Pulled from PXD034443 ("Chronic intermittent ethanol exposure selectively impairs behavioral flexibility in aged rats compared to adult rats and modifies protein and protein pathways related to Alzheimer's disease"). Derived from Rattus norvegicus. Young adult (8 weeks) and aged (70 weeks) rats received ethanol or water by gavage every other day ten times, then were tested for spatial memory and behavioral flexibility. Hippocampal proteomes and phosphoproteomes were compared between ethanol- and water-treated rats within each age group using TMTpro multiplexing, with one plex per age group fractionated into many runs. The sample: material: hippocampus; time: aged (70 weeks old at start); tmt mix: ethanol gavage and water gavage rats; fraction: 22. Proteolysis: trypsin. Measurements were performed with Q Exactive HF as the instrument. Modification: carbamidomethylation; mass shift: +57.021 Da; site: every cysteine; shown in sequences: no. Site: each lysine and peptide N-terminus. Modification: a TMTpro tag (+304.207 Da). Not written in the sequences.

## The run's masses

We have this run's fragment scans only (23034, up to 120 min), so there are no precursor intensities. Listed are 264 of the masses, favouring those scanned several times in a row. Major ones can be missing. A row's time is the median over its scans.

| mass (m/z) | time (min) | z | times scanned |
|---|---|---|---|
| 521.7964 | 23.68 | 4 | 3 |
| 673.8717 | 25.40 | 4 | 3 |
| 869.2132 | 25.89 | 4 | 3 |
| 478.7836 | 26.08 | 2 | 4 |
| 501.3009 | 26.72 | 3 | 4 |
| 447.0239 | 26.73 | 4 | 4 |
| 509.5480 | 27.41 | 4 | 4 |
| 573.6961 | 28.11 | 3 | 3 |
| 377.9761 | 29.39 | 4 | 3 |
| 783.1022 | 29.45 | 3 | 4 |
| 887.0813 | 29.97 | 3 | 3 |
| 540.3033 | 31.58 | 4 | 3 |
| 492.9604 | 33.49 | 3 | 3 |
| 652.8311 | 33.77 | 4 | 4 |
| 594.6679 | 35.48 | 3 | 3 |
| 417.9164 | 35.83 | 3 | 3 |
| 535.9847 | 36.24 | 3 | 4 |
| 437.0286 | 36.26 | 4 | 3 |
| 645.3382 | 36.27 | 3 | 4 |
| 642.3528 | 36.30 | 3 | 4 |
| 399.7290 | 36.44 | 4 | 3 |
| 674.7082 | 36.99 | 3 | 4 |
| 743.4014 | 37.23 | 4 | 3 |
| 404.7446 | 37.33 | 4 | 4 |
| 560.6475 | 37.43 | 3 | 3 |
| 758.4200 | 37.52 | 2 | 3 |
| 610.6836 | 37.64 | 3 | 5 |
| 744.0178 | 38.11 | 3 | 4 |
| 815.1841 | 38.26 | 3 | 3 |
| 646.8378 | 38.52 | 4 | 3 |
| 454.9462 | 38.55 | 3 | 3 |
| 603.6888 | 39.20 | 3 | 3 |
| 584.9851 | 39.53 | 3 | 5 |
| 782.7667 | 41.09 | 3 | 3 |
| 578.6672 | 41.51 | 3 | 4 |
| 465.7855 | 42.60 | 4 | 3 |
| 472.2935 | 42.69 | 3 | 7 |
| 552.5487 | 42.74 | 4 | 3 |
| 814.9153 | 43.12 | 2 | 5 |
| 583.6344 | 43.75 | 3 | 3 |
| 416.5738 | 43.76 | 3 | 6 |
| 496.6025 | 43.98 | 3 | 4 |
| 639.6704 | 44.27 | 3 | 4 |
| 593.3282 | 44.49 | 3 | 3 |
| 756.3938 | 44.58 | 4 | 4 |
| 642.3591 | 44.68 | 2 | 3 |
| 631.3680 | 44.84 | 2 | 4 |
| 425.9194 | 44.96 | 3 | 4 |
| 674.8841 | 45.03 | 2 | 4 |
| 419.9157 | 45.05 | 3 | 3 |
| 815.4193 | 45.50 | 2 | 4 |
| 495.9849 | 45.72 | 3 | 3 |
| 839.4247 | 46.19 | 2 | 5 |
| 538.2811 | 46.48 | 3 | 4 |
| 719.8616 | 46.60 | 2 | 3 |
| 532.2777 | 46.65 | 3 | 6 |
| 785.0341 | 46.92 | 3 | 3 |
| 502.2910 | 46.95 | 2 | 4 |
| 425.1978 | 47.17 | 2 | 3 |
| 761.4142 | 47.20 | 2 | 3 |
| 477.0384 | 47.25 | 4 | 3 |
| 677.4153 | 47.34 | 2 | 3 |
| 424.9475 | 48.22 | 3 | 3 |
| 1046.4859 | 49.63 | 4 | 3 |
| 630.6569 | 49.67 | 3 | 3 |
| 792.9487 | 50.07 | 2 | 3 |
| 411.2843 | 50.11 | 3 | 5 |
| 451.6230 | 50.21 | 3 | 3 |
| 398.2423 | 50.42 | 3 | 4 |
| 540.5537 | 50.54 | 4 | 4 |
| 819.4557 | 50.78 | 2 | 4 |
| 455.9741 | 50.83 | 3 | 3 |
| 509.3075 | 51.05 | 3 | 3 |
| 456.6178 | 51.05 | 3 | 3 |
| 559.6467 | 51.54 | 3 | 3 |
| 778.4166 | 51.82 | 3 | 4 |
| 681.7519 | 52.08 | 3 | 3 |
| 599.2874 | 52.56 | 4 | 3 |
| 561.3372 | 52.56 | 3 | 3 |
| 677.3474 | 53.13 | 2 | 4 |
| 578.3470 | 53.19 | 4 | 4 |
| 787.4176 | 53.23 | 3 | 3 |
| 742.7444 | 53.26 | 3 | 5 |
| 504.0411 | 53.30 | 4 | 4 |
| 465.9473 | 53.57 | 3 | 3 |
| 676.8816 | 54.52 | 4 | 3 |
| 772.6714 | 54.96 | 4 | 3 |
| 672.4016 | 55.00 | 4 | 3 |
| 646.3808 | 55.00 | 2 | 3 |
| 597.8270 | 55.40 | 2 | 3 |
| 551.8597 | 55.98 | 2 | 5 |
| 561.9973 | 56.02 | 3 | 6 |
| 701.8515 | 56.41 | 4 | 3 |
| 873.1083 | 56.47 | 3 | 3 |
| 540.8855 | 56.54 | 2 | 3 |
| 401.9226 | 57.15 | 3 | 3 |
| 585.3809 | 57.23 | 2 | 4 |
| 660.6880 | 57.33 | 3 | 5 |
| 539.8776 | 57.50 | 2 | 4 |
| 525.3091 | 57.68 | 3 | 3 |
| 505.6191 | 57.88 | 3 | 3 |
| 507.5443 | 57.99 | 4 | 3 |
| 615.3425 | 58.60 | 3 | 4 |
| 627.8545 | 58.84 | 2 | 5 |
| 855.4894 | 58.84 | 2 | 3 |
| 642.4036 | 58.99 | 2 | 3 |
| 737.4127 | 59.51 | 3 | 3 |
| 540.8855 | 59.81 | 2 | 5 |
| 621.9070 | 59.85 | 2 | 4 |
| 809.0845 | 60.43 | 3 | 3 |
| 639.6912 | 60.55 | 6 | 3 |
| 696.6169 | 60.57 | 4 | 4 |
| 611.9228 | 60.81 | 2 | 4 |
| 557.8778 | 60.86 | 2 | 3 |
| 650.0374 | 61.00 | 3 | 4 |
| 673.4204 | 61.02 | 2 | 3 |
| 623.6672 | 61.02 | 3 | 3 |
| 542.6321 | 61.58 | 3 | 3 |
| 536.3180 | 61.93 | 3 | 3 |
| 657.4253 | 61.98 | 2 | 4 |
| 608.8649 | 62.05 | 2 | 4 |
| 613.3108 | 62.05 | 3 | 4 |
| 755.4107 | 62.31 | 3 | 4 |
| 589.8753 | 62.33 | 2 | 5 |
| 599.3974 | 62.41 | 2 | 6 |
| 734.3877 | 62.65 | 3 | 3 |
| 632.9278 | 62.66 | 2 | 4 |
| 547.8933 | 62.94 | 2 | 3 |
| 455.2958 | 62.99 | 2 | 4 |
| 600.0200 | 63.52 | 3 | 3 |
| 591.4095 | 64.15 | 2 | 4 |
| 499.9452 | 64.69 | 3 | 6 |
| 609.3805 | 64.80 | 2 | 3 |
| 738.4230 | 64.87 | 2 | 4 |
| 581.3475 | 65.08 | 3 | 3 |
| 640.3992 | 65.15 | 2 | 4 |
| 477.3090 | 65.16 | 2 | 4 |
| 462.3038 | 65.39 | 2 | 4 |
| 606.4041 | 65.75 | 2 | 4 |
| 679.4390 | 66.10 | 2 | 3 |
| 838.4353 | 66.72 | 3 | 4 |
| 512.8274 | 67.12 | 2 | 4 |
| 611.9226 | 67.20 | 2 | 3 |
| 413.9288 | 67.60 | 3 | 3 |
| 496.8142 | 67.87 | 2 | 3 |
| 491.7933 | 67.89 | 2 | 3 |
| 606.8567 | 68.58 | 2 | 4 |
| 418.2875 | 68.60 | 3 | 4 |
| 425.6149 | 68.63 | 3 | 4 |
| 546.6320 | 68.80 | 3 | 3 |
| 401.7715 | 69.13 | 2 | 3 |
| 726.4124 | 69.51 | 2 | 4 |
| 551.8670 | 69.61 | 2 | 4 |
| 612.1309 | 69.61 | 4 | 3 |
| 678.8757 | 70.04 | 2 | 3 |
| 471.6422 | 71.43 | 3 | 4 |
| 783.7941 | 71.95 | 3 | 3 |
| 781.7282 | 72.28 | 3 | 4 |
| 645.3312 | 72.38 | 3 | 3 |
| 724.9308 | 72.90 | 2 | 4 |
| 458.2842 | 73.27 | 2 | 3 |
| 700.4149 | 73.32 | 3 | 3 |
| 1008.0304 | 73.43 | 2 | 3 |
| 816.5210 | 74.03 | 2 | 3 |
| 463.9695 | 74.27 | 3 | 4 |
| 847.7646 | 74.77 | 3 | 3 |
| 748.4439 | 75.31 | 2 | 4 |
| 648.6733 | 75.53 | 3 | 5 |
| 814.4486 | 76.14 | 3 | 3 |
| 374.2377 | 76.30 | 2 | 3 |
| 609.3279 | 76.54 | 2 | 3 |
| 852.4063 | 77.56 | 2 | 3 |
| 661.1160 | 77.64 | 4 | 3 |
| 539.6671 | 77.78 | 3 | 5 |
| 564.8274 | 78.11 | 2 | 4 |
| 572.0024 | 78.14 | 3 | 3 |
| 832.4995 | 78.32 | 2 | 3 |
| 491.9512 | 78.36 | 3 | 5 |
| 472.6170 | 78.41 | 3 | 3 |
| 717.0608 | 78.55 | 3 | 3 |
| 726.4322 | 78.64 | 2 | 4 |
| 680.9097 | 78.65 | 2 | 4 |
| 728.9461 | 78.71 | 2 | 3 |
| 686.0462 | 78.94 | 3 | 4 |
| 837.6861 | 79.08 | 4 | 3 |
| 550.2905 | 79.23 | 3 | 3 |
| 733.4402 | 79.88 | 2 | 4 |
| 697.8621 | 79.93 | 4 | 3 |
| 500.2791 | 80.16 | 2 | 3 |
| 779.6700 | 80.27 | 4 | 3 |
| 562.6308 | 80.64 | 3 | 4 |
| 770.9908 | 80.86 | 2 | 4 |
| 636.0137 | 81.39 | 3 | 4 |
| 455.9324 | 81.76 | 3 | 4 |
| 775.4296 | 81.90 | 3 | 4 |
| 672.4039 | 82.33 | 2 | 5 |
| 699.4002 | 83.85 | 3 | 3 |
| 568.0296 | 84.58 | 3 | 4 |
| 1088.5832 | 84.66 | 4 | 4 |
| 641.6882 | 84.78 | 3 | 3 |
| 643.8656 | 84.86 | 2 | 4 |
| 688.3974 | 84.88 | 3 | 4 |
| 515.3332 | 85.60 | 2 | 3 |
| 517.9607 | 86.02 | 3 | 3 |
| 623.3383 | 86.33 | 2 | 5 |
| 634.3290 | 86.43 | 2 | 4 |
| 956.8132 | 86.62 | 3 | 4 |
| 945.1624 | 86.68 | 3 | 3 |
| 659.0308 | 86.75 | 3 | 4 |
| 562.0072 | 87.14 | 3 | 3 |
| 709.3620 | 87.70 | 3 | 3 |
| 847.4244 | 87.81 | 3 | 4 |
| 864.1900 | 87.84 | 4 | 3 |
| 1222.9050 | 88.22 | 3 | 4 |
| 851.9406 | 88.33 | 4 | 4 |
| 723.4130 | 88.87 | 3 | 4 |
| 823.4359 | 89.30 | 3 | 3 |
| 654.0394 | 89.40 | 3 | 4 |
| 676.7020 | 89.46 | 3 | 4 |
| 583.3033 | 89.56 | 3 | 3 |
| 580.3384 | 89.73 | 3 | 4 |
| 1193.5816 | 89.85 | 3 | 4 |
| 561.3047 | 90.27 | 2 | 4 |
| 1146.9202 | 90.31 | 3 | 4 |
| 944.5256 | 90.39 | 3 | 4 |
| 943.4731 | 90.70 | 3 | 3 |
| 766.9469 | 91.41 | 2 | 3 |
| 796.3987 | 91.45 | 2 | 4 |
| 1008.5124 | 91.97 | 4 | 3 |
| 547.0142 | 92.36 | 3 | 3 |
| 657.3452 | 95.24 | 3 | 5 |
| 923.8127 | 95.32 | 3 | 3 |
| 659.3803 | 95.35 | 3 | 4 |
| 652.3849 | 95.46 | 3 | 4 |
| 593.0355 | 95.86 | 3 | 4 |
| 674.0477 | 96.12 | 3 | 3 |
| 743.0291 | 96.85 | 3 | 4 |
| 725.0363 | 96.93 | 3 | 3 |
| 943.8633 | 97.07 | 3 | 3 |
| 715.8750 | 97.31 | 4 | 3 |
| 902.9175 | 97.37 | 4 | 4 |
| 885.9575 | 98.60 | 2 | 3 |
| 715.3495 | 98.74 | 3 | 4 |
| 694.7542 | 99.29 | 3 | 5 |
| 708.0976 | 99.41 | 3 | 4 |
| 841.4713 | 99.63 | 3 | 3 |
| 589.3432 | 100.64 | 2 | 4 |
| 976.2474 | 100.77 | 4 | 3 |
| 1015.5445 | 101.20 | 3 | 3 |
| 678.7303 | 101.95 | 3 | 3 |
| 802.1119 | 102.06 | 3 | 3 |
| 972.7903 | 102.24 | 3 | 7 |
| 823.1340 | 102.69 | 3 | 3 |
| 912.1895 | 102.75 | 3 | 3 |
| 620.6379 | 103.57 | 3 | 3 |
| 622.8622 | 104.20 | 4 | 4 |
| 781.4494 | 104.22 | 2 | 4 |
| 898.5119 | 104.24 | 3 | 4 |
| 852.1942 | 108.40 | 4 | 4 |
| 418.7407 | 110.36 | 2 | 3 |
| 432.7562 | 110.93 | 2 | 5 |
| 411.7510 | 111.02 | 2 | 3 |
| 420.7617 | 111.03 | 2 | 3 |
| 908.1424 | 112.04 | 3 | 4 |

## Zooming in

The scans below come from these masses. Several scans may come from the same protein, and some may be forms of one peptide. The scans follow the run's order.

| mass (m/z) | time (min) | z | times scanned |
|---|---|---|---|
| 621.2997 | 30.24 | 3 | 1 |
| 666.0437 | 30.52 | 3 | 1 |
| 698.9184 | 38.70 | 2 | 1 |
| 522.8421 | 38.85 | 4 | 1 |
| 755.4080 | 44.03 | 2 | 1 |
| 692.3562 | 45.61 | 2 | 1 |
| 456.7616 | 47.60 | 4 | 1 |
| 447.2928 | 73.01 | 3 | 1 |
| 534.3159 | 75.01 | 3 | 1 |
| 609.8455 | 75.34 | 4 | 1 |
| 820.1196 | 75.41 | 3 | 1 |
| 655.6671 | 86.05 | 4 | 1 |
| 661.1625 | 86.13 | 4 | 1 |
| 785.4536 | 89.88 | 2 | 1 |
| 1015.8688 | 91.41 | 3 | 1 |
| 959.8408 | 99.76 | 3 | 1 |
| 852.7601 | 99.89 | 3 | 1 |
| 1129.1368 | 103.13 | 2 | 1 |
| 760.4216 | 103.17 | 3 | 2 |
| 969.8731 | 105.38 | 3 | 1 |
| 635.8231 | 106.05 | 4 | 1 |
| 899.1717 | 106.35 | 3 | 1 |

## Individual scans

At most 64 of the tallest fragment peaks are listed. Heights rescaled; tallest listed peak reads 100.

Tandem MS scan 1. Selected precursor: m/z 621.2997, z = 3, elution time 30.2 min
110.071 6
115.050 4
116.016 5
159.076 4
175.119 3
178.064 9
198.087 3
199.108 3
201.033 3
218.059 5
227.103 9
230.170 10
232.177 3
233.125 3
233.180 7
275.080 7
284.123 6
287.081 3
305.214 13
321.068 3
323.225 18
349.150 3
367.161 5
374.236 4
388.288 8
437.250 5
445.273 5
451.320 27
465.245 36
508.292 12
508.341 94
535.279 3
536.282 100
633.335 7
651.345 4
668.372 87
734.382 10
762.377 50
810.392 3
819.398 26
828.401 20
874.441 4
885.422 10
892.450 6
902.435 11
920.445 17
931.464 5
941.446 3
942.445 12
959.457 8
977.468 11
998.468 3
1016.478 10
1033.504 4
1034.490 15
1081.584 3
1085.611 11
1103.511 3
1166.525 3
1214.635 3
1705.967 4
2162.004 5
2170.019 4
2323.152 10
Assignment: CAPEGTGGCCGK
Reliability: confident
Peak annotations:
536.28 b2
508.34 y2
668.37 y3
762.38 b4
465.25 b1
451.32 y1
819.40 b5
828.40 y4
920.45 b6
1034.49 b8
305.21 intact tag
942.45 y6
508.29 a2
902.44 b6-H2O
977.47 b7
885.42 y5
1016.48 b8-H2O
734.38 a4
227.10 internal PE
959.46 b7-H2O
275.08 internal GGC
633.34 b3
892.45 a6
284.12 internal PEG
218.06 internal GC
437.25 a1
159.08 internal GT
115.05 internal GG
651.35 y3-NH3
810.39 y4-H2O
199.11 internal PE-CO
321.07 internal CC

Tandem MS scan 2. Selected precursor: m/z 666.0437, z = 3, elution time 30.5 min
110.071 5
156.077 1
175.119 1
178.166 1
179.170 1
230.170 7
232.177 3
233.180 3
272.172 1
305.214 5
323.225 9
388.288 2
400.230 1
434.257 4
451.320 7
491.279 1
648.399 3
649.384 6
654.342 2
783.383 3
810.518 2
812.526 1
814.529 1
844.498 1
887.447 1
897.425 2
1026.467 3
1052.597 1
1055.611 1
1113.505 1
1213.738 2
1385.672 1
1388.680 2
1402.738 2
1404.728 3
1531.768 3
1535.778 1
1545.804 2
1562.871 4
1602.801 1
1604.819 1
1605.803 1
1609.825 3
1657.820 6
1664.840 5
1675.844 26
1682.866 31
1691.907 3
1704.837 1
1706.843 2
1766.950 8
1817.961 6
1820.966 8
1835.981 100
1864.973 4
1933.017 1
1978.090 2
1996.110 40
Assignment: EGYENESKK
Reliability: fairly confident
Peak annotations:
1996.11 parent
451.32 y1
305.21 intact tag
434.26 b1
1562.87 y8
1026.47 b6
783.38 b4
897.43 b5
654.34 b3
1545.80 b8
1213.74 y5
491.28 b2
1113.51 b7

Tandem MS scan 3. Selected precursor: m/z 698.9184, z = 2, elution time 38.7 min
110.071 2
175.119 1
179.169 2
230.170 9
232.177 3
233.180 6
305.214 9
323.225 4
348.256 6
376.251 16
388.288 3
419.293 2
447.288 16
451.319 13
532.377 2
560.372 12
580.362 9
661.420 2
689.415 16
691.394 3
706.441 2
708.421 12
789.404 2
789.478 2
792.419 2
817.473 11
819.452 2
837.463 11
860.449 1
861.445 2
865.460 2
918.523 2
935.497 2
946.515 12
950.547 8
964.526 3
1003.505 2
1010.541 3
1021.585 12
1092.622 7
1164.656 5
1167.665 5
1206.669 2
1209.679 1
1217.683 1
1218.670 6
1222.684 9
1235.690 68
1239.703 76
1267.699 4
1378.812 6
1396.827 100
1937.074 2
Assignment: AALEQEK
Reliability: confident
Peak annotations:
1396.83 parent
376.25 b1
689.42 b4
447.29 b2
451.32 y1
946.52 b6
560.37 b3
708.42 y3
1021.59 y6
837.46 y4
817.47 b5
305.21 intact tag
580.36 y2
950.55 y5
348.26 a1
691.39 y3-NH3
661.42 a4
918.52 a6
819.45 y4-H2O
532.38 a3
789.48 a5
419.29 a2

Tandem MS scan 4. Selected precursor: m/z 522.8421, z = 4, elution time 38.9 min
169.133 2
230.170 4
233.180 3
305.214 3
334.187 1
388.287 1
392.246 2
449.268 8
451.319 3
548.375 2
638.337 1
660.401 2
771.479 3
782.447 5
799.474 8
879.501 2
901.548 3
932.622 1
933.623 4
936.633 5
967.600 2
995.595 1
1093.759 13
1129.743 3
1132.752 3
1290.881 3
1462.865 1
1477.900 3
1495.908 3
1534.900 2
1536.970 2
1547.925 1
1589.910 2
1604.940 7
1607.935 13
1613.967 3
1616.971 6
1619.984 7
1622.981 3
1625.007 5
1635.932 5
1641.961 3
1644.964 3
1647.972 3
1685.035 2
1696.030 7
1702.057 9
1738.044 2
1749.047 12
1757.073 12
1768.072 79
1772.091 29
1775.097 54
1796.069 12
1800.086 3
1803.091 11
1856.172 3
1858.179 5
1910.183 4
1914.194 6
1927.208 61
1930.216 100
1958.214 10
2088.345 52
Assignment: SGPPRPVPLKK
Reliability: fairly confident
Peak annotations:
2088.35 parent
1093.76 y4
799.47 b5
449.27 b2
782.45 b5-NH3
451.32 y1
305.21 intact tag
771.48 a5
392.25 b1
967.60 a7
879.50 b6-NH3
995.60 b7

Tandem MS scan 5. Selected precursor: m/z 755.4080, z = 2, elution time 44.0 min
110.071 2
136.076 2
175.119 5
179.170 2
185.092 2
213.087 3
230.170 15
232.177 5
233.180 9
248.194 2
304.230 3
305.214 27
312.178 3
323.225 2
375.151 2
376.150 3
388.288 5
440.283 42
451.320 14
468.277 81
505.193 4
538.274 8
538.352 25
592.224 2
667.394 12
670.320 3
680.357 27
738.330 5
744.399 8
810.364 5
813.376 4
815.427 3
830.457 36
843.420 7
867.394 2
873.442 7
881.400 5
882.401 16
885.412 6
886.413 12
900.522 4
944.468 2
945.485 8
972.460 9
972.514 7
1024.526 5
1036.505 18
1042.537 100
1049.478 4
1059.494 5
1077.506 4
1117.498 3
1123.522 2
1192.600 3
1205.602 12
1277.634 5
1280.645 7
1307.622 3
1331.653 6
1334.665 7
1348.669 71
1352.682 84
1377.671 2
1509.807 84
Assignment: YPDYESK
Reliability: confident
Peak annotations:
1042.54 y6
1509.81 parent
468.28 b1
440.28 a1
830.46 y4
680.36 b3
305.21 intact tag
538.35 y2
451.32 y1
667.39 y3
972.46 b5
945.49 y5
843.42 b4
1024.53 y6-H2O
1059.49 b6
505.19 internal PDYE
213.09 internal PD
376.15 internal PDY
815.43 a4
136.08 imm Y
944.47 a5
185.09 internal PD-CO
592.22 internal PDYES

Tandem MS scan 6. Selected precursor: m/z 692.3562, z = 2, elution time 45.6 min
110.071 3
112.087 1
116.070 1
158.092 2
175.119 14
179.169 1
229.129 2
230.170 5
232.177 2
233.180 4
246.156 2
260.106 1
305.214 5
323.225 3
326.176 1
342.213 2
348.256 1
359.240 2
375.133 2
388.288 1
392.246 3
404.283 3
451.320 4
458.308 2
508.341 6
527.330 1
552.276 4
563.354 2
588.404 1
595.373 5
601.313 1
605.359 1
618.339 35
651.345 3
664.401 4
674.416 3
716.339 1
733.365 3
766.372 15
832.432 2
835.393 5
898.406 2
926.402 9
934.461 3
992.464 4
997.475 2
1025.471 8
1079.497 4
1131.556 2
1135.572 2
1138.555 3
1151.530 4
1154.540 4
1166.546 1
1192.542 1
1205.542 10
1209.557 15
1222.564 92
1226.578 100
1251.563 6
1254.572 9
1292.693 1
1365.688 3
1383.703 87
Assignment: SCVDCVLAR
Reliability: confident
Peak annotations:
1383.70 parent
618.34 y5
766.37 b4
175.12 y1
926.40 b5
1025.47 b6
305.21 intact tag
552.28 b2
992.46 y8
1138.56 b7
651.35 b3
733.37 y6
392.25 b1
158.09 y1-NH3
375.13 internal CVD
229.13 y2-NH3
832.43 y7
342.21 y3-NH3
246.16 y2
898.41 a5
997.48 a6
359.24 y3
458.31 y4
112.09 imm R-NH3
716.34 y6-NH3
601.31 y5-NH3

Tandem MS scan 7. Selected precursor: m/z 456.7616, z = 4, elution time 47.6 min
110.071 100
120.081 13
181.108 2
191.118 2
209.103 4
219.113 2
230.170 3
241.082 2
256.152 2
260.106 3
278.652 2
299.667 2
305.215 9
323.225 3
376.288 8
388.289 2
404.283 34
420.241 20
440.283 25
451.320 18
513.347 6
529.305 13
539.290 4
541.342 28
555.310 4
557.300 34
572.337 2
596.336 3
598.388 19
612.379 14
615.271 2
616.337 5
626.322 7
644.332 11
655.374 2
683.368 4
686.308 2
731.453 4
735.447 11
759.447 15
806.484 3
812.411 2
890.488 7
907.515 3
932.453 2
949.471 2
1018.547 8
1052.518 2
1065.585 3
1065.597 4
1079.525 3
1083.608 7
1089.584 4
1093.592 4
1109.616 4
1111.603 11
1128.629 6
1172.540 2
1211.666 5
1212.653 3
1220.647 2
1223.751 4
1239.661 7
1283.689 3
Assignment: VHAFMQAHFK
Reliability: confident
Peak annotations:
110.07 imm H
404.28 b1
541.34 b2
598.39 y2
451.32 y1
759.45 b4
612.38 b3
120.08 imm F
735.45 y3
305.22 intact tag
1018.55 b6
376.29 a1
890.49 b5
513.35 a2
731.45 a4
1089.58 b7
209.10 internal HA
1065.59 y6
1212.65 y7
806.48 y4
1283.69 y8
260.11 internal MQ
181.11 internal HA-CO
191.12 internal AF-CO
219.11 internal AF

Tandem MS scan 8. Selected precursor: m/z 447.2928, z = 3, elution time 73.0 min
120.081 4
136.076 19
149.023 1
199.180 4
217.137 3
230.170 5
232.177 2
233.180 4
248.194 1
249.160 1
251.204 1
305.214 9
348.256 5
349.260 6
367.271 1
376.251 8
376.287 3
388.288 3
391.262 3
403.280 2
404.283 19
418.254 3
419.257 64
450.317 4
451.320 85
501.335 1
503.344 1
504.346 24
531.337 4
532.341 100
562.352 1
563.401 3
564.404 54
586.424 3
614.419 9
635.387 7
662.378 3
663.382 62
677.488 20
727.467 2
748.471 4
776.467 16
Assignment: GGIMLLK
Reliability: confident
Peak annotations:
532.34 b3
451.32 y1
419.26 b2
663.38 b4
564.40 y2
504.35 a3
677.49 y3
776.47 b5
305.21 intact tag
635.39 a4
748.47 a5
391.26 a2

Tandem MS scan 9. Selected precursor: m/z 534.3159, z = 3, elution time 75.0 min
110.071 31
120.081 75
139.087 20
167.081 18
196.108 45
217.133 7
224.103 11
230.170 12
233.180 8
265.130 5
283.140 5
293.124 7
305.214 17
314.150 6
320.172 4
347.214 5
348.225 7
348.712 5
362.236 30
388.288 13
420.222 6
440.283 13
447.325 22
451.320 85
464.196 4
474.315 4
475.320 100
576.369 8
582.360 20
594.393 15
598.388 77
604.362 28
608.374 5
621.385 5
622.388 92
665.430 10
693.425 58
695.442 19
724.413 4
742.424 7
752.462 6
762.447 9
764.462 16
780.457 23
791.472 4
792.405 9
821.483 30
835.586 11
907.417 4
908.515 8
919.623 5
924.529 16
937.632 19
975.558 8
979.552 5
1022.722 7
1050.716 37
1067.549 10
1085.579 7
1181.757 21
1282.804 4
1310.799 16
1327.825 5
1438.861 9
Assignment: GIFASGS(-18.01)PFK
Reliability: fairly confident
Peak annotations:
475.32 b2
622.39 b3
451.32 y1
598.39 y2
120.08 imm F
693.43 b4
821.48 y5
362.24 b1
780.46 b5
447.33 a2
139.09 internal S(-18.01)P-CO
695.44 y3
167.08 internal S(-18.01)P
305.21 intact tag
764.46 y4
594.39 a3
224.10 internal GS(-18.01)P
665.43 a4
762.45 b5-H2O
908.52 y6
348.23 y3^2
314.15 internal S(-18.01)PF
752.46 a5
979.55 y7

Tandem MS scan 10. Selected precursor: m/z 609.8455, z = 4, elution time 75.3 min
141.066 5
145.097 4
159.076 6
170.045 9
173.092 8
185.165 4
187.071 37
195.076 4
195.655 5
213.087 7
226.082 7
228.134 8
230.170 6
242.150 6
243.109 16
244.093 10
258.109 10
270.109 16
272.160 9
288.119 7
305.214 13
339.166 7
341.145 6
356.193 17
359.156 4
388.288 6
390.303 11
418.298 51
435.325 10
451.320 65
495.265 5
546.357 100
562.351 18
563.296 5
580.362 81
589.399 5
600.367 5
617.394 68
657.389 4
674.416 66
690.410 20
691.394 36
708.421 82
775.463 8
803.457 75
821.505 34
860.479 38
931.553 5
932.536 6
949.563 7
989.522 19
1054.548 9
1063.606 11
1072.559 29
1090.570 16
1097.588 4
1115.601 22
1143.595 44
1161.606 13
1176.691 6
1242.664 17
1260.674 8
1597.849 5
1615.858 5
Assignment: IQAGEGETAVLNQLQEK
Reliability: confident
Peak annotations:
546.36 b2
708.42 y3
580.36 y2
803.46 b5
617.39 b3
674.42 b4
451.32 y1
418.30 b1
1143.60 b9-H2O
860.48 b6
187.07 internal GE
691.39 y3-NH3
821.51 y4
1072.56 b8-H2O
690.41 y3-H2O
989.52 b7
562.35 y2-H2O
1242.66 b10-H2O
356.19 internal LNQ
1090.57 b8
270.11 internal GET-H2O
243.11 internal NQ
305.21 intact tag
1161.61 b9
390.30 a1
1063.61 y6
258.11 internal QE
244.09 internal GEG
272.16 internal TAV
1260.67 b10
228.13 internal LN
775.46 a5
173.09 internal TA
226.08 internal GEG-H2O
949.56 y5
288.12 internal GET
159.08 internal GE-CO
932.54 y5-NH3
1176.69 y7
242.15 internal QL
931.55 y5-H2O
589.40 a3
1615.86 b13
1597.85 b13-H2O
600.37 b3-NH3
145.10 internal TA-CO
657.39 b4-NH3
359.16 internal GETA

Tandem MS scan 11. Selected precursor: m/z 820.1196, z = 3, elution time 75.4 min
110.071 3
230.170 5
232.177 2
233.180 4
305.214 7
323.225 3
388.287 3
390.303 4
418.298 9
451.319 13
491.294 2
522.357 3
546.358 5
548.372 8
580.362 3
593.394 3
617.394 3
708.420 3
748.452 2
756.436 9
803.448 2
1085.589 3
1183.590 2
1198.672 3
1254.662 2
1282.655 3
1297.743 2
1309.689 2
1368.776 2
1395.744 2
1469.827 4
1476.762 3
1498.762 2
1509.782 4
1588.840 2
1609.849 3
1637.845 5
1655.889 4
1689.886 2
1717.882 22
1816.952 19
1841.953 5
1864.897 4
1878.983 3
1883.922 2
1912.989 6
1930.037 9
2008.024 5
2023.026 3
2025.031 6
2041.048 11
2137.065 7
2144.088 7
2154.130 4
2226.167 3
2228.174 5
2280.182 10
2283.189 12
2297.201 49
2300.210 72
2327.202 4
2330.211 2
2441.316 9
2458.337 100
Assignment: no peptide assigned

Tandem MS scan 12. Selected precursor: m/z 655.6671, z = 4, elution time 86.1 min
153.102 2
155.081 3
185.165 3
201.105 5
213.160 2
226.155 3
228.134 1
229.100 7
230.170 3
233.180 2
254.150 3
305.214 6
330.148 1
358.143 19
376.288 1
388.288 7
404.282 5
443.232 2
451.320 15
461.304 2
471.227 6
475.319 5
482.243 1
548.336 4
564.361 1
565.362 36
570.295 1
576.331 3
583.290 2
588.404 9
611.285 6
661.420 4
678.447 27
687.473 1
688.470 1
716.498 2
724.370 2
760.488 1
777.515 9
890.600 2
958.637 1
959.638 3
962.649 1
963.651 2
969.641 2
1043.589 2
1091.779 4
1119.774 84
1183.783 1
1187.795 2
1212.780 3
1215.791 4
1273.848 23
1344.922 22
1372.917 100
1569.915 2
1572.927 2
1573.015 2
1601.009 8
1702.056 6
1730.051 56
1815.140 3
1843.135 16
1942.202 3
Assignment: VAIVKPGVPMEIVLNK
Reliability: confident
Peak annotations:
1372.92 b8
1119.77 b5
1730.05 b11
565.36 y2
678.45 y3
1273.85 b7
1344.92 a8
358.14 internal PME
1843.14 b12
451.32 y1
777.52 y4
588.40 b3
1601.01 b10
229.10 internal PM
611.29 internal PGVPME
305.21 intact tag
471.23 internal PMEI
1702.06 a11
404.28 b1
201.11 internal PM-CO
475.32 b2
548.34 y2-NH3
661.42 y3-NH3
1091.78 a5
185.17 internal IV-CO
155.08 internal PG
1942.20 b13
254.15 internal PGV
1815.14 a12
890.60 y5
1573.02 a10
716.50 internal AIVK
213.16 internal IV
570.30 internal PMEIV
760.49 y4-NH3
482.24 internal PGVPM
687.47 b4
228.13 internal LN
376.29 a1

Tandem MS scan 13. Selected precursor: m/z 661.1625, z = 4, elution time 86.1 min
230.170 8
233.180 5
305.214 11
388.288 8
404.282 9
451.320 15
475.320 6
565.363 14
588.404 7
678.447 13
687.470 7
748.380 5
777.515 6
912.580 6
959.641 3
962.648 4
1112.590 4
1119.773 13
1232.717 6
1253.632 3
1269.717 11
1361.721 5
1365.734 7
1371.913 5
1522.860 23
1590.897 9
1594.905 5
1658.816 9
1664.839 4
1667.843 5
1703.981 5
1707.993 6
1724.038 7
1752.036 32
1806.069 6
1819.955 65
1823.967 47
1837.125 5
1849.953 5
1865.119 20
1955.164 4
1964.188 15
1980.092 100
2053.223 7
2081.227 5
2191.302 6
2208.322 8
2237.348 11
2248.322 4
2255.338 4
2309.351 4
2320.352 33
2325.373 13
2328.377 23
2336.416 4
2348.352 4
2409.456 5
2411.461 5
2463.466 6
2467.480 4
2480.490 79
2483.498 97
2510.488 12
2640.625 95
Against scan 12, this peptide measures about 21.98 Da heavier. The peaks in common include scan 12's b2, b3, b4, b5, y1, y2, y3 and y4. Moved by the same mass: that scan's b11 to 1752.04, b12 to 1865.12, b13 to 1964.19.
Assignment: VAIVKPGVPMEIVLNK, carrying a sodium ion in place of a proton (+21.982 Da) at an undetermined site
Reliability: fairly confident
Peak annotations:
1752.04 b11
1522.86 y11
1865.12 b12
1964.19 b13
451.32 y1
565.36 y2
1119.77 b5
678.45 y3
305.21 intact tag
1269.72 y8
404.28 b1
588.40 b3
687.47 b4
1724.04 a11
2191.30 b15
475.32 b2
777.52 y4
1837.13 a12
1955.16 y12

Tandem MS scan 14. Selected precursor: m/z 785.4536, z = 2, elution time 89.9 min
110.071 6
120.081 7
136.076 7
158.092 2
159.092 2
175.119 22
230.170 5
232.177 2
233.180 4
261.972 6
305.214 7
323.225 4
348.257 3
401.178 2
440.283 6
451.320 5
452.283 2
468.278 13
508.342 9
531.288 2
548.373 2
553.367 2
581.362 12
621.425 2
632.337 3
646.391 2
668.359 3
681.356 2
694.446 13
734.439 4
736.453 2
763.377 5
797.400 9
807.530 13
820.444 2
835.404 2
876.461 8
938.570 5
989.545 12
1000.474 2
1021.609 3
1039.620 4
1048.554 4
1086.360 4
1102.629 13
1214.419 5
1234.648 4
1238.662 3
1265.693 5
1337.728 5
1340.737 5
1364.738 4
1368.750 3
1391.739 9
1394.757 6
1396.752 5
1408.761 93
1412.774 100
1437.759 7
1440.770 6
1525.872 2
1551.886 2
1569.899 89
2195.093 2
Assignment: YIILMTLQDR
Reliability: confident
Peak annotations:
1569.90 parent
175.12 y1
468.28 b1
694.45 b3
807.53 b4
1102.63 y9
581.36 b2
989.55 y8
876.46 y7
136.08 imm Y
305.21 intact tag
440.28 a1
763.38 y6
938.57 b5
1039.62 b6
1021.61 b6-H2O
632.34 y5
158.09 y1-NH3
531.29 y4
401.18 y3-NH3
553.37 a2

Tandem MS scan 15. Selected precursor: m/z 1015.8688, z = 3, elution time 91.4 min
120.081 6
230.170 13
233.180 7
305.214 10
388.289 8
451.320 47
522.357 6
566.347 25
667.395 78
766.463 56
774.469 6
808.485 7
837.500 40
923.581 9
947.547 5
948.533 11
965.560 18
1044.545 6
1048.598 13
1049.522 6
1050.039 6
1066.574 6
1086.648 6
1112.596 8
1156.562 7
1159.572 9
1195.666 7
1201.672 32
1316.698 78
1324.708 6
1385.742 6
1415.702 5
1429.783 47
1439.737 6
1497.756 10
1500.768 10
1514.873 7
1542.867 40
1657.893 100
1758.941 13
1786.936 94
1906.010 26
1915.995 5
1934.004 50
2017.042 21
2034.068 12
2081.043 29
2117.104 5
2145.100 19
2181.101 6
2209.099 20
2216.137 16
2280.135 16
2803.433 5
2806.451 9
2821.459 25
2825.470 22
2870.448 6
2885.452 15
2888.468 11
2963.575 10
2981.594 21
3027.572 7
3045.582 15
Assignment: GKEYDDLLDEFM(+15.99)QAVTDK
Reliability: confident
Peak annotations:
1657.89 b9
1786.94 b10
667.40 y3
1316.70 b6
766.46 y4
1934.00 b11
1429.78 b7
451.32 y1
1542.87 b8
837.50 y5
1201.67 b5
2081.04 b12
1906.01 a11
566.35 y2
2017.04 b12-CH4SO
2209.10 b13
2145.10 b13-CH4SO
965.56 y6
2280.14 b14
2216.14 b14-CH4SO
3045.58 parent
1758.94 a10
1048.60 y7-CH4SO
948.53 y6-NH3
305.21 intact tag
923.58 b3
1112.60 y7
1514.87 a8
1195.67 y8-CH4SO
1324.71 y9-CH4SO
2181.10 a13
1439.74 y10-CH4SO
120.08 imm F
1086.65 b4
1916.00 b11-H2O
947.55 y6-H2O

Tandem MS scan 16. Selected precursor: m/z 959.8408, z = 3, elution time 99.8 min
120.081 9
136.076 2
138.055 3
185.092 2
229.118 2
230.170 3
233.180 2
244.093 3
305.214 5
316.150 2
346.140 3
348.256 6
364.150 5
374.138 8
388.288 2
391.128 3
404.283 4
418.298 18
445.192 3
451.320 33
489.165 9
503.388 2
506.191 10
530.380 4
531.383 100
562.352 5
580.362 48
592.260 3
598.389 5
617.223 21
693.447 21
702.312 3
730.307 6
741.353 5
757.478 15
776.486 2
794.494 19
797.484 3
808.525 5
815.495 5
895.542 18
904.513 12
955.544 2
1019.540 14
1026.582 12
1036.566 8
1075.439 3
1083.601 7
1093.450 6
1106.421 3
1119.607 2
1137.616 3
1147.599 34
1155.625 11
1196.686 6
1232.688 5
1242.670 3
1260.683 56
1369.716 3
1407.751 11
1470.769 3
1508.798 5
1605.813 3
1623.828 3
Assignment: LIPEM(+15.99)DQIFTDVEMTTLEK
Reliability: confident
Peak annotations:
531.38 b2
1260.68 b8
580.36 y2
1147.60 b7
451.32 y1
693.45 y3
617.22 internal PEM(+15.99)DQ
794.49 y4
418.30 b1
895.54 y5
757.48 b4
1019.54 b6
904.51 b5
1026.58 y6
1155.63 y7
1407.75 b9
120.08 imm F
489.17 internal PEM(+15.99)D
374.14 internal PEM(+15.99)
1083.60 b7-CH4SO
730.31 internal PEM(+15.99)DQI
1196.69 b8-CH4SO
1232.69 a8
1508.80 b10
562.35 y2-H2O
305.21 intact tag
364.15 internal FTD
1623.83 b11
244.09 internal DQ
391.13 internal M(+15.99)DQ
1137.62 y7-H2O
1470.77 y10
1605.81 b11-H2O
346.14 internal FTD-H2O
1369.72 y9
1242.67 b8-H2O
445.19 internal TDVE
503.39 a2
1119.61 a7
955.54 b6-CH4SO
316.15 internal TDV
776.49 y4-H2O
229.12 internal VE

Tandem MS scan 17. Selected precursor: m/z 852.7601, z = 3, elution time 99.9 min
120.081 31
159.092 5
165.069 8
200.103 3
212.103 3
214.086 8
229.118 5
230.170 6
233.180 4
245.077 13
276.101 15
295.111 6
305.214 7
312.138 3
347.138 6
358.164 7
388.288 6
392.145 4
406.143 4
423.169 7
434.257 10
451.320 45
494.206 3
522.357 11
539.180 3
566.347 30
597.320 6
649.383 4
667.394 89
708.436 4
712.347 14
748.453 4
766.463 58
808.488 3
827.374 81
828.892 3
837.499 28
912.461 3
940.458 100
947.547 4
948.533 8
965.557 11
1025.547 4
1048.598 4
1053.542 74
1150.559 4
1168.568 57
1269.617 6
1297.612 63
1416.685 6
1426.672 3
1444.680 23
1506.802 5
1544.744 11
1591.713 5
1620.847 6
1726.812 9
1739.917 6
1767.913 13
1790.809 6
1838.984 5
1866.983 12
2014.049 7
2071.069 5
Against scan 15, the neutral mass is about 489.33 Da lighter. The peaks in common include scan 15's y1, y2, y3, y4, y5 and y6. Moved by the same mass: that scan's b3 to 434.26 (b1 here), b4 to 597.32 (b2 here), b5 to 712.35 (b3 here), b6 to 827.37 (b4 here), b7 to 940.46 (b5 here).
Assignment: EYDDLLDEFM(+15.99)QAVTDK
Reliability: confident
Peak annotations:
940.46 b5
667.39 y3
827.37 b4
1053.54 b6
1297.61 b8
766.46 y4
1168.57 b7
451.32 y1
120.08 imm F
566.35 y2
837.50 y5
1444.68 b9
276.10 internal M(+15.99)Q
712.35 b3
245.08 internal DE
965.56 y6
434.26 b1
1726.81 b12-CH4SO
948.53 y6-NH3
423.17 internal FM(+15.99)Q
305.21 intact tag
358.16 internal LDE
1790.81 b12
295.11 internal FM(+15.99)
347.14 internal M(+15.99)QA
597.32 b2
1416.69 a9
1269.62 a8
229.12 internal DL
1591.71 b10
392.15 internal DEF
1048.60 y7-CH4SO
649.38 y3-H2O
947.55 y6-H2O
748.45 y4-H2O
1025.55 a6
1150.56 b7-H2O
200.10 internal QA
912.46 a5
1426.67 b9-H2O
494.21 internal FM(+15.99)QA
539.18 internal DEFM(+15.99)

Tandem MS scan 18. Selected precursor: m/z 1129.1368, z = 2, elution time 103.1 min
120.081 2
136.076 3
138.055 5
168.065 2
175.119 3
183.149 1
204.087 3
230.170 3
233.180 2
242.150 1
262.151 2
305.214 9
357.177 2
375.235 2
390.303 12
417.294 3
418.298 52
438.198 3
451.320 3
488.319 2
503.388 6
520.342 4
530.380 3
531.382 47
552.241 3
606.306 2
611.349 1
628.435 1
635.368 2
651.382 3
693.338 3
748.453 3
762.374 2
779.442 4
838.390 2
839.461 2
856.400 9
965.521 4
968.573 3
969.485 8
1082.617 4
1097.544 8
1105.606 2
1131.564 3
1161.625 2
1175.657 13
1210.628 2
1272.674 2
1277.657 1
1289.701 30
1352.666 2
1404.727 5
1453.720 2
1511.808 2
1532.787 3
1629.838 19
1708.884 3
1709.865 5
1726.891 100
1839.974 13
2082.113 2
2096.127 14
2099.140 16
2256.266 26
Assignment: LLPPQDNPLWQYLLSR
Reliability: confident
Peak annotations:
1726.89 y14
418.30 b1
531.38 b2
1289.70 y10
1629.84 y13
1839.97 y15
1175.66 y9
390.30 a1
305.21 intact tag
503.39 a2
1709.87 y14-NH3
1404.73 y11
1082.62 b7
965.52 y7
779.44 y6
552.24 internal PPQDN
175.12 y1
438.20 internal PPQD
136.08 imm Y
1532.79 y12
968.57 b6
651.38 y5
1708.88 y14-H2O
1272.67 y10-NH3
488.32 y4
262.15 y2
375.24 y3
628.44 b3

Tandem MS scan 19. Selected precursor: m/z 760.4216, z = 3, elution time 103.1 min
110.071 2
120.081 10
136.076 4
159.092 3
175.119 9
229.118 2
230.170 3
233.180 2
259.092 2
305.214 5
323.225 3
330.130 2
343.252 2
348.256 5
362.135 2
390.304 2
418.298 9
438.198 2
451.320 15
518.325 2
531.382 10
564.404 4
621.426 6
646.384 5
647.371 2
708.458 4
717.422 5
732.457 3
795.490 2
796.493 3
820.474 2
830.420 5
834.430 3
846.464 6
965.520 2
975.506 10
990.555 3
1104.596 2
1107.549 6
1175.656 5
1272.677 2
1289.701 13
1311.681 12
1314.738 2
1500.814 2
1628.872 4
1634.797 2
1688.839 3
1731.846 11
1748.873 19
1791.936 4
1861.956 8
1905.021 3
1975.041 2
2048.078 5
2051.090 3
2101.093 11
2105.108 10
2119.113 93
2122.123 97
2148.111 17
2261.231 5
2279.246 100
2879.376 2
Relative to scan 18, this peptide measures about 21.98 Da heavier. The peaks in common include scan 18's b1, b2, y1, y7, y9 and y10. Moved by the same mass: that scan's b6 to 990.56, b7 to 1104.60, y14 to 1748.87, y15 to 1861.96.
Assignment: LLPPQDNPLWQYLLSR with a sodium ion in place of a proton (+21.982 Da); the site is not settled
Reliability: fairly confident
Peak annotations:
2279.25 parent
1748.87 y14
1289.70 y10
1731.85 y14-NH3
531.38 b2
418.30 b1
175.12 y1
1861.96 y15
1175.66 y9
305.21 intact tag
1628.87 b11
136.08 imm Y
1791.94 b12
990.56 b6
159.09 imm W
1905.02 b13
1104.60 b7
965.52 y7
390.30 a1
1634.80 y13-NH3
1314.74 b9
1272.68 y10-NH3
1500.81 b10

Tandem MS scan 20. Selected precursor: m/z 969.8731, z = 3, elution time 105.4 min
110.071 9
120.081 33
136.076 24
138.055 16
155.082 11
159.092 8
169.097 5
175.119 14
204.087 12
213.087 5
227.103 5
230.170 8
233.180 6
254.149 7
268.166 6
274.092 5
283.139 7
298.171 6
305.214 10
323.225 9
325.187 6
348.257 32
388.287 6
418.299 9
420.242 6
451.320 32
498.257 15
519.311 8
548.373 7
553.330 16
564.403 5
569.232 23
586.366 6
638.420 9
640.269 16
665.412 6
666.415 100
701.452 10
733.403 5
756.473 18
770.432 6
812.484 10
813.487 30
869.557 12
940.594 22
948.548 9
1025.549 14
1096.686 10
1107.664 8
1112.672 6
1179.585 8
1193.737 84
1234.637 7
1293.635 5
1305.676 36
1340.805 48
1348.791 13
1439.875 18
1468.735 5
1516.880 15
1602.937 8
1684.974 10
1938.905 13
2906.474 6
Assignment: TFIPGQGN(+0.98)NAYVFPGVALGIIAGGIR
Reliability: tentative
Close rivals: TFIPGQGNN(+0.98)AYVFPGVALGIIAGGIR (tentative)
The site of the modification is ambiguous.
Peak annotations (first sequence):
666.42 b3
1193.74 y13
1340.81 y14
1305.68 b10
120.08 imm F
136.08 imm Y
569.23 internal PGQGN(+0.98)N
940.59 y10
756.47 y8
1439.88 y15
553.33 b2
175.12 y1
869.56 y9
155.08 internal PG
305.21 intact tag
1096.69 y12
638.42 a3
948.55 b6
1602.94 y16
283.14 internal PGQ
1234.64 b9
254.15 internal PGV
268.17 internal IPG
325.19 internal PGVA
586.37 y6
1468.74 b11

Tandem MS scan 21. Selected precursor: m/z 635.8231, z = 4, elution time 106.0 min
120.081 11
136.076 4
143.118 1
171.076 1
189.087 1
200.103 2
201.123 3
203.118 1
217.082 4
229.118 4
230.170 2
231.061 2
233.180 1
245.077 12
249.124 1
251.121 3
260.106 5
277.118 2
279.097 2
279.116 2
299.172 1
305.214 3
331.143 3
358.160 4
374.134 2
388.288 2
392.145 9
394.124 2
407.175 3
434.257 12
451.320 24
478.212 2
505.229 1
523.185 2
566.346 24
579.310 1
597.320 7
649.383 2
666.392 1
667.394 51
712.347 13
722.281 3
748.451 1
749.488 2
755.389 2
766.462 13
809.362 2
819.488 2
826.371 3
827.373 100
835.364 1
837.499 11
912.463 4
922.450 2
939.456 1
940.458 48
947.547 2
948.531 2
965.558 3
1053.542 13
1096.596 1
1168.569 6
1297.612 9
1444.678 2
Against scan 17, the neutral mass is about 16.00 Da lighter. Shared peaks include that scan's b8, b9, y1, y2, y3, y4, y5 and y6.
Assignment: EYDDLLDEFMQAVTDK
Reliability: confident
Peak annotations:
827.37 b4
667.39 y3
940.46 b5
451.32 y1
566.35 y2
766.46 y4
1053.54 b6
712.35 b3
434.26 b1
245.08 internal DE
837.50 y5
120.08 imm F
392.15 internal DEF
1297.61 b8
597.32 b2
1168.57 b7
260.11 internal MQ
217.08 internal TD
229.12 internal DL
912.46 a5
136.08 imm Y
358.16 internal LDE
331.14 internal MQA
305.21 intact tag
407.18 internal FMQ
251.12 internal FM-CO
965.56 y6
201.12 internal VT
200.10 internal QA
1444.68 b9
649.38 y3-H2O
523.19 internal DEFM
947.55 y6-H2O
819.49 y5-H2O
948.53 y6-NH3
231.06 internal DD
277.12 internal EF
394.12 internal YDD
279.10 internal YD
279.12 internal FM
809.36 b4-H2O
374.13 internal DEF-H2O
922.45 b5-H2O
478.21 internal FMQA
748.45 y4-H2O
505.23 internal LDEF
189.09 internal TD-CO
579.31 b2-H2O
1096.60 y7
299.17 internal QAV
249.12 internal EF-CO

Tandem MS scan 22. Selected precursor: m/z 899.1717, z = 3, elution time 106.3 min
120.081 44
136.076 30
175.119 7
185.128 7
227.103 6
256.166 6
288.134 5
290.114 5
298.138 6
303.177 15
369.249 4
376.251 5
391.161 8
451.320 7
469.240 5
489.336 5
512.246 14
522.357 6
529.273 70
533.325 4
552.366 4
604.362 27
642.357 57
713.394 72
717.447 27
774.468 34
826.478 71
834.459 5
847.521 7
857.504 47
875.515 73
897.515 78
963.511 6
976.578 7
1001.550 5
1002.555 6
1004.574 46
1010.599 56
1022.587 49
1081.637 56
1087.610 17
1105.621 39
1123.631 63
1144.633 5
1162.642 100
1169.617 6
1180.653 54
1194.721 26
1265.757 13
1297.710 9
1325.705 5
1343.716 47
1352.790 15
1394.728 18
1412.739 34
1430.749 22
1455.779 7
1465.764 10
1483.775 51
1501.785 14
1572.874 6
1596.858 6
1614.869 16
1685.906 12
Assignment: ALDLGTFTGYSALALALALPEAGR
Reliability: confident
Peak annotations:
1162.64 b9-H2O
897.52 y9
875.52 b6
713.39 y7
826.48 y8
529.27 y5
1123.63 b8
642.36 y6
1010.60 y10
1081.64 y11
1180.65 b9
1483.78 b12-H2O
1022.59 b7
1343.72 b10
857.50 b6-H2O
1004.57 b7-H2O
120.08 imm F
1105.62 b8-H2O
1412.74 b11-H2O
774.47 b5
136.08 imm Y
604.36 b3
717.45 b4
1194.72 y12
1430.75 b11
1614.87 b13
1352.79 y14
303.18 y3
1501.79 b12
512.25 y5-NH3
1265.76 y13
1685.91 b14
185.13 internal AL
175.12 y1
847.52 a6
1572.87 y16
227.10 internal PE
298.14 internal PEA
256.17 internal ALA
1596.86 b13-H2O
1325.71 b10-H2O
376.25 b1
489.34 b2
369.25 internal ALAL

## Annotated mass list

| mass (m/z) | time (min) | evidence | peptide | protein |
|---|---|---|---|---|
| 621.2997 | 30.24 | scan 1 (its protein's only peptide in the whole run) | CAPEGTGGCCGK | As3mt (rests on one peptide) |
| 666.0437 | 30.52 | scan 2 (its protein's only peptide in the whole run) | EGYENESKK | Gbp2 (rests on one peptide) |
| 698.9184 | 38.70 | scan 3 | AALEQEK | Eea1 |
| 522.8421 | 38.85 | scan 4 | SGPPRPVPLKK | Me3 |
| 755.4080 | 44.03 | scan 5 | YPDYESK | Hyou1 |
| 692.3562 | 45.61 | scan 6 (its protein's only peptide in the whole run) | SCVDCVLAR | Sema4a (rests on one peptide) |
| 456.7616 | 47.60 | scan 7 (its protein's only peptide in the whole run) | VHAFMQAHFK | Scn8a (rests on one peptide) |
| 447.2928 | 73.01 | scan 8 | GGIMLLK | Exosc9 |
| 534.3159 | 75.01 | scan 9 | GIFASGS(-18.01)PFK | Me3 |
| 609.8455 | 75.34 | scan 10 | IQAGEGETAVLNQLQEK | Eea1 |
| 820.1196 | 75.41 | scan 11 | unknown | - |
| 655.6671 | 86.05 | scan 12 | VAIVKPGVPMEIVLNK | Hyou1 |
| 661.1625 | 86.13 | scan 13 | VAIVKPGVPMEIVLNK with a sodium ion in place of a proton (+21.982 Da); the site is not settled | Hyou1 |
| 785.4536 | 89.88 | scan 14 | YIILMTLQDR | Me3 |
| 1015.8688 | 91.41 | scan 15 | GKEYDDLLDEFM(+15.99)QAVTDK | Me3 |
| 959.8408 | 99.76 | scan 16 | LIPEM(+15.99)DQIFTDVEMTTLEK | Hyou1 |
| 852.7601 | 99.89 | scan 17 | EYDDLLDEFM(+15.99)QAVTDK | Me3 |
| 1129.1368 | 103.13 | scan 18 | LLPPQDNPLWQYLLSR | Catechol-O-methyltransferase domain containing 1 (Predicted), isoform CRA_b (A6KKT6) |
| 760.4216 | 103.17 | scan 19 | LLPPQDNPLWQYLLSR plus a sodium ion in place of a proton (+21.982 Da), site not determined | Catechol-O-methyltransferase domain containing 1 (Predicted), isoform CRA_b (A6KKT6) |
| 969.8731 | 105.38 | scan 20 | TFIPGQGN(+0.98)NAYVFPGVALGIIAGGIR (site uncertain) | Me3 |
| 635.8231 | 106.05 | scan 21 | EYDDLLDEFMQAVTDK | Me3 |
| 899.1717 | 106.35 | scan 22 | ALDLGTFTGYSALALALALPEAGR | Catechol-O-methyltransferase domain containing 1 (Predicted), isoform CRA_b (A6KKT6) |

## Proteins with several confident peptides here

- Scans 3 and 10: 2 peptides of Early endosome antigen 1 (Eea1, A0A8I6AIN6). These scans cover residues 700-716 and 1331-1337 of its 1558 residues.
- Scans 4, 9, 14, 15, 17, 20 and 21: 6 peptides of Malic enzyme (Me3, A0A0G2K4C6). These scans cover residues 38-48, 107-116, 307-324, 517-526 and 535-560 of its 658 residues.
- Scans 5, 12, 13 and 16: 3 peptides of Hypoxia up-regulated protein 1 (Hyou1, Q63617). These scans cover residues 47-62, 531-537 and 841-859 of its 999 residues.
- Scans 18, 19 and 22: 2 peptides of Catechol-O-methyltransferase domain containing 1 (Predicted), isoform CRA_b (Comtd1_predicted, A6KKT6). These scans cover residues 46-61 and 106-129 of its 167 residues.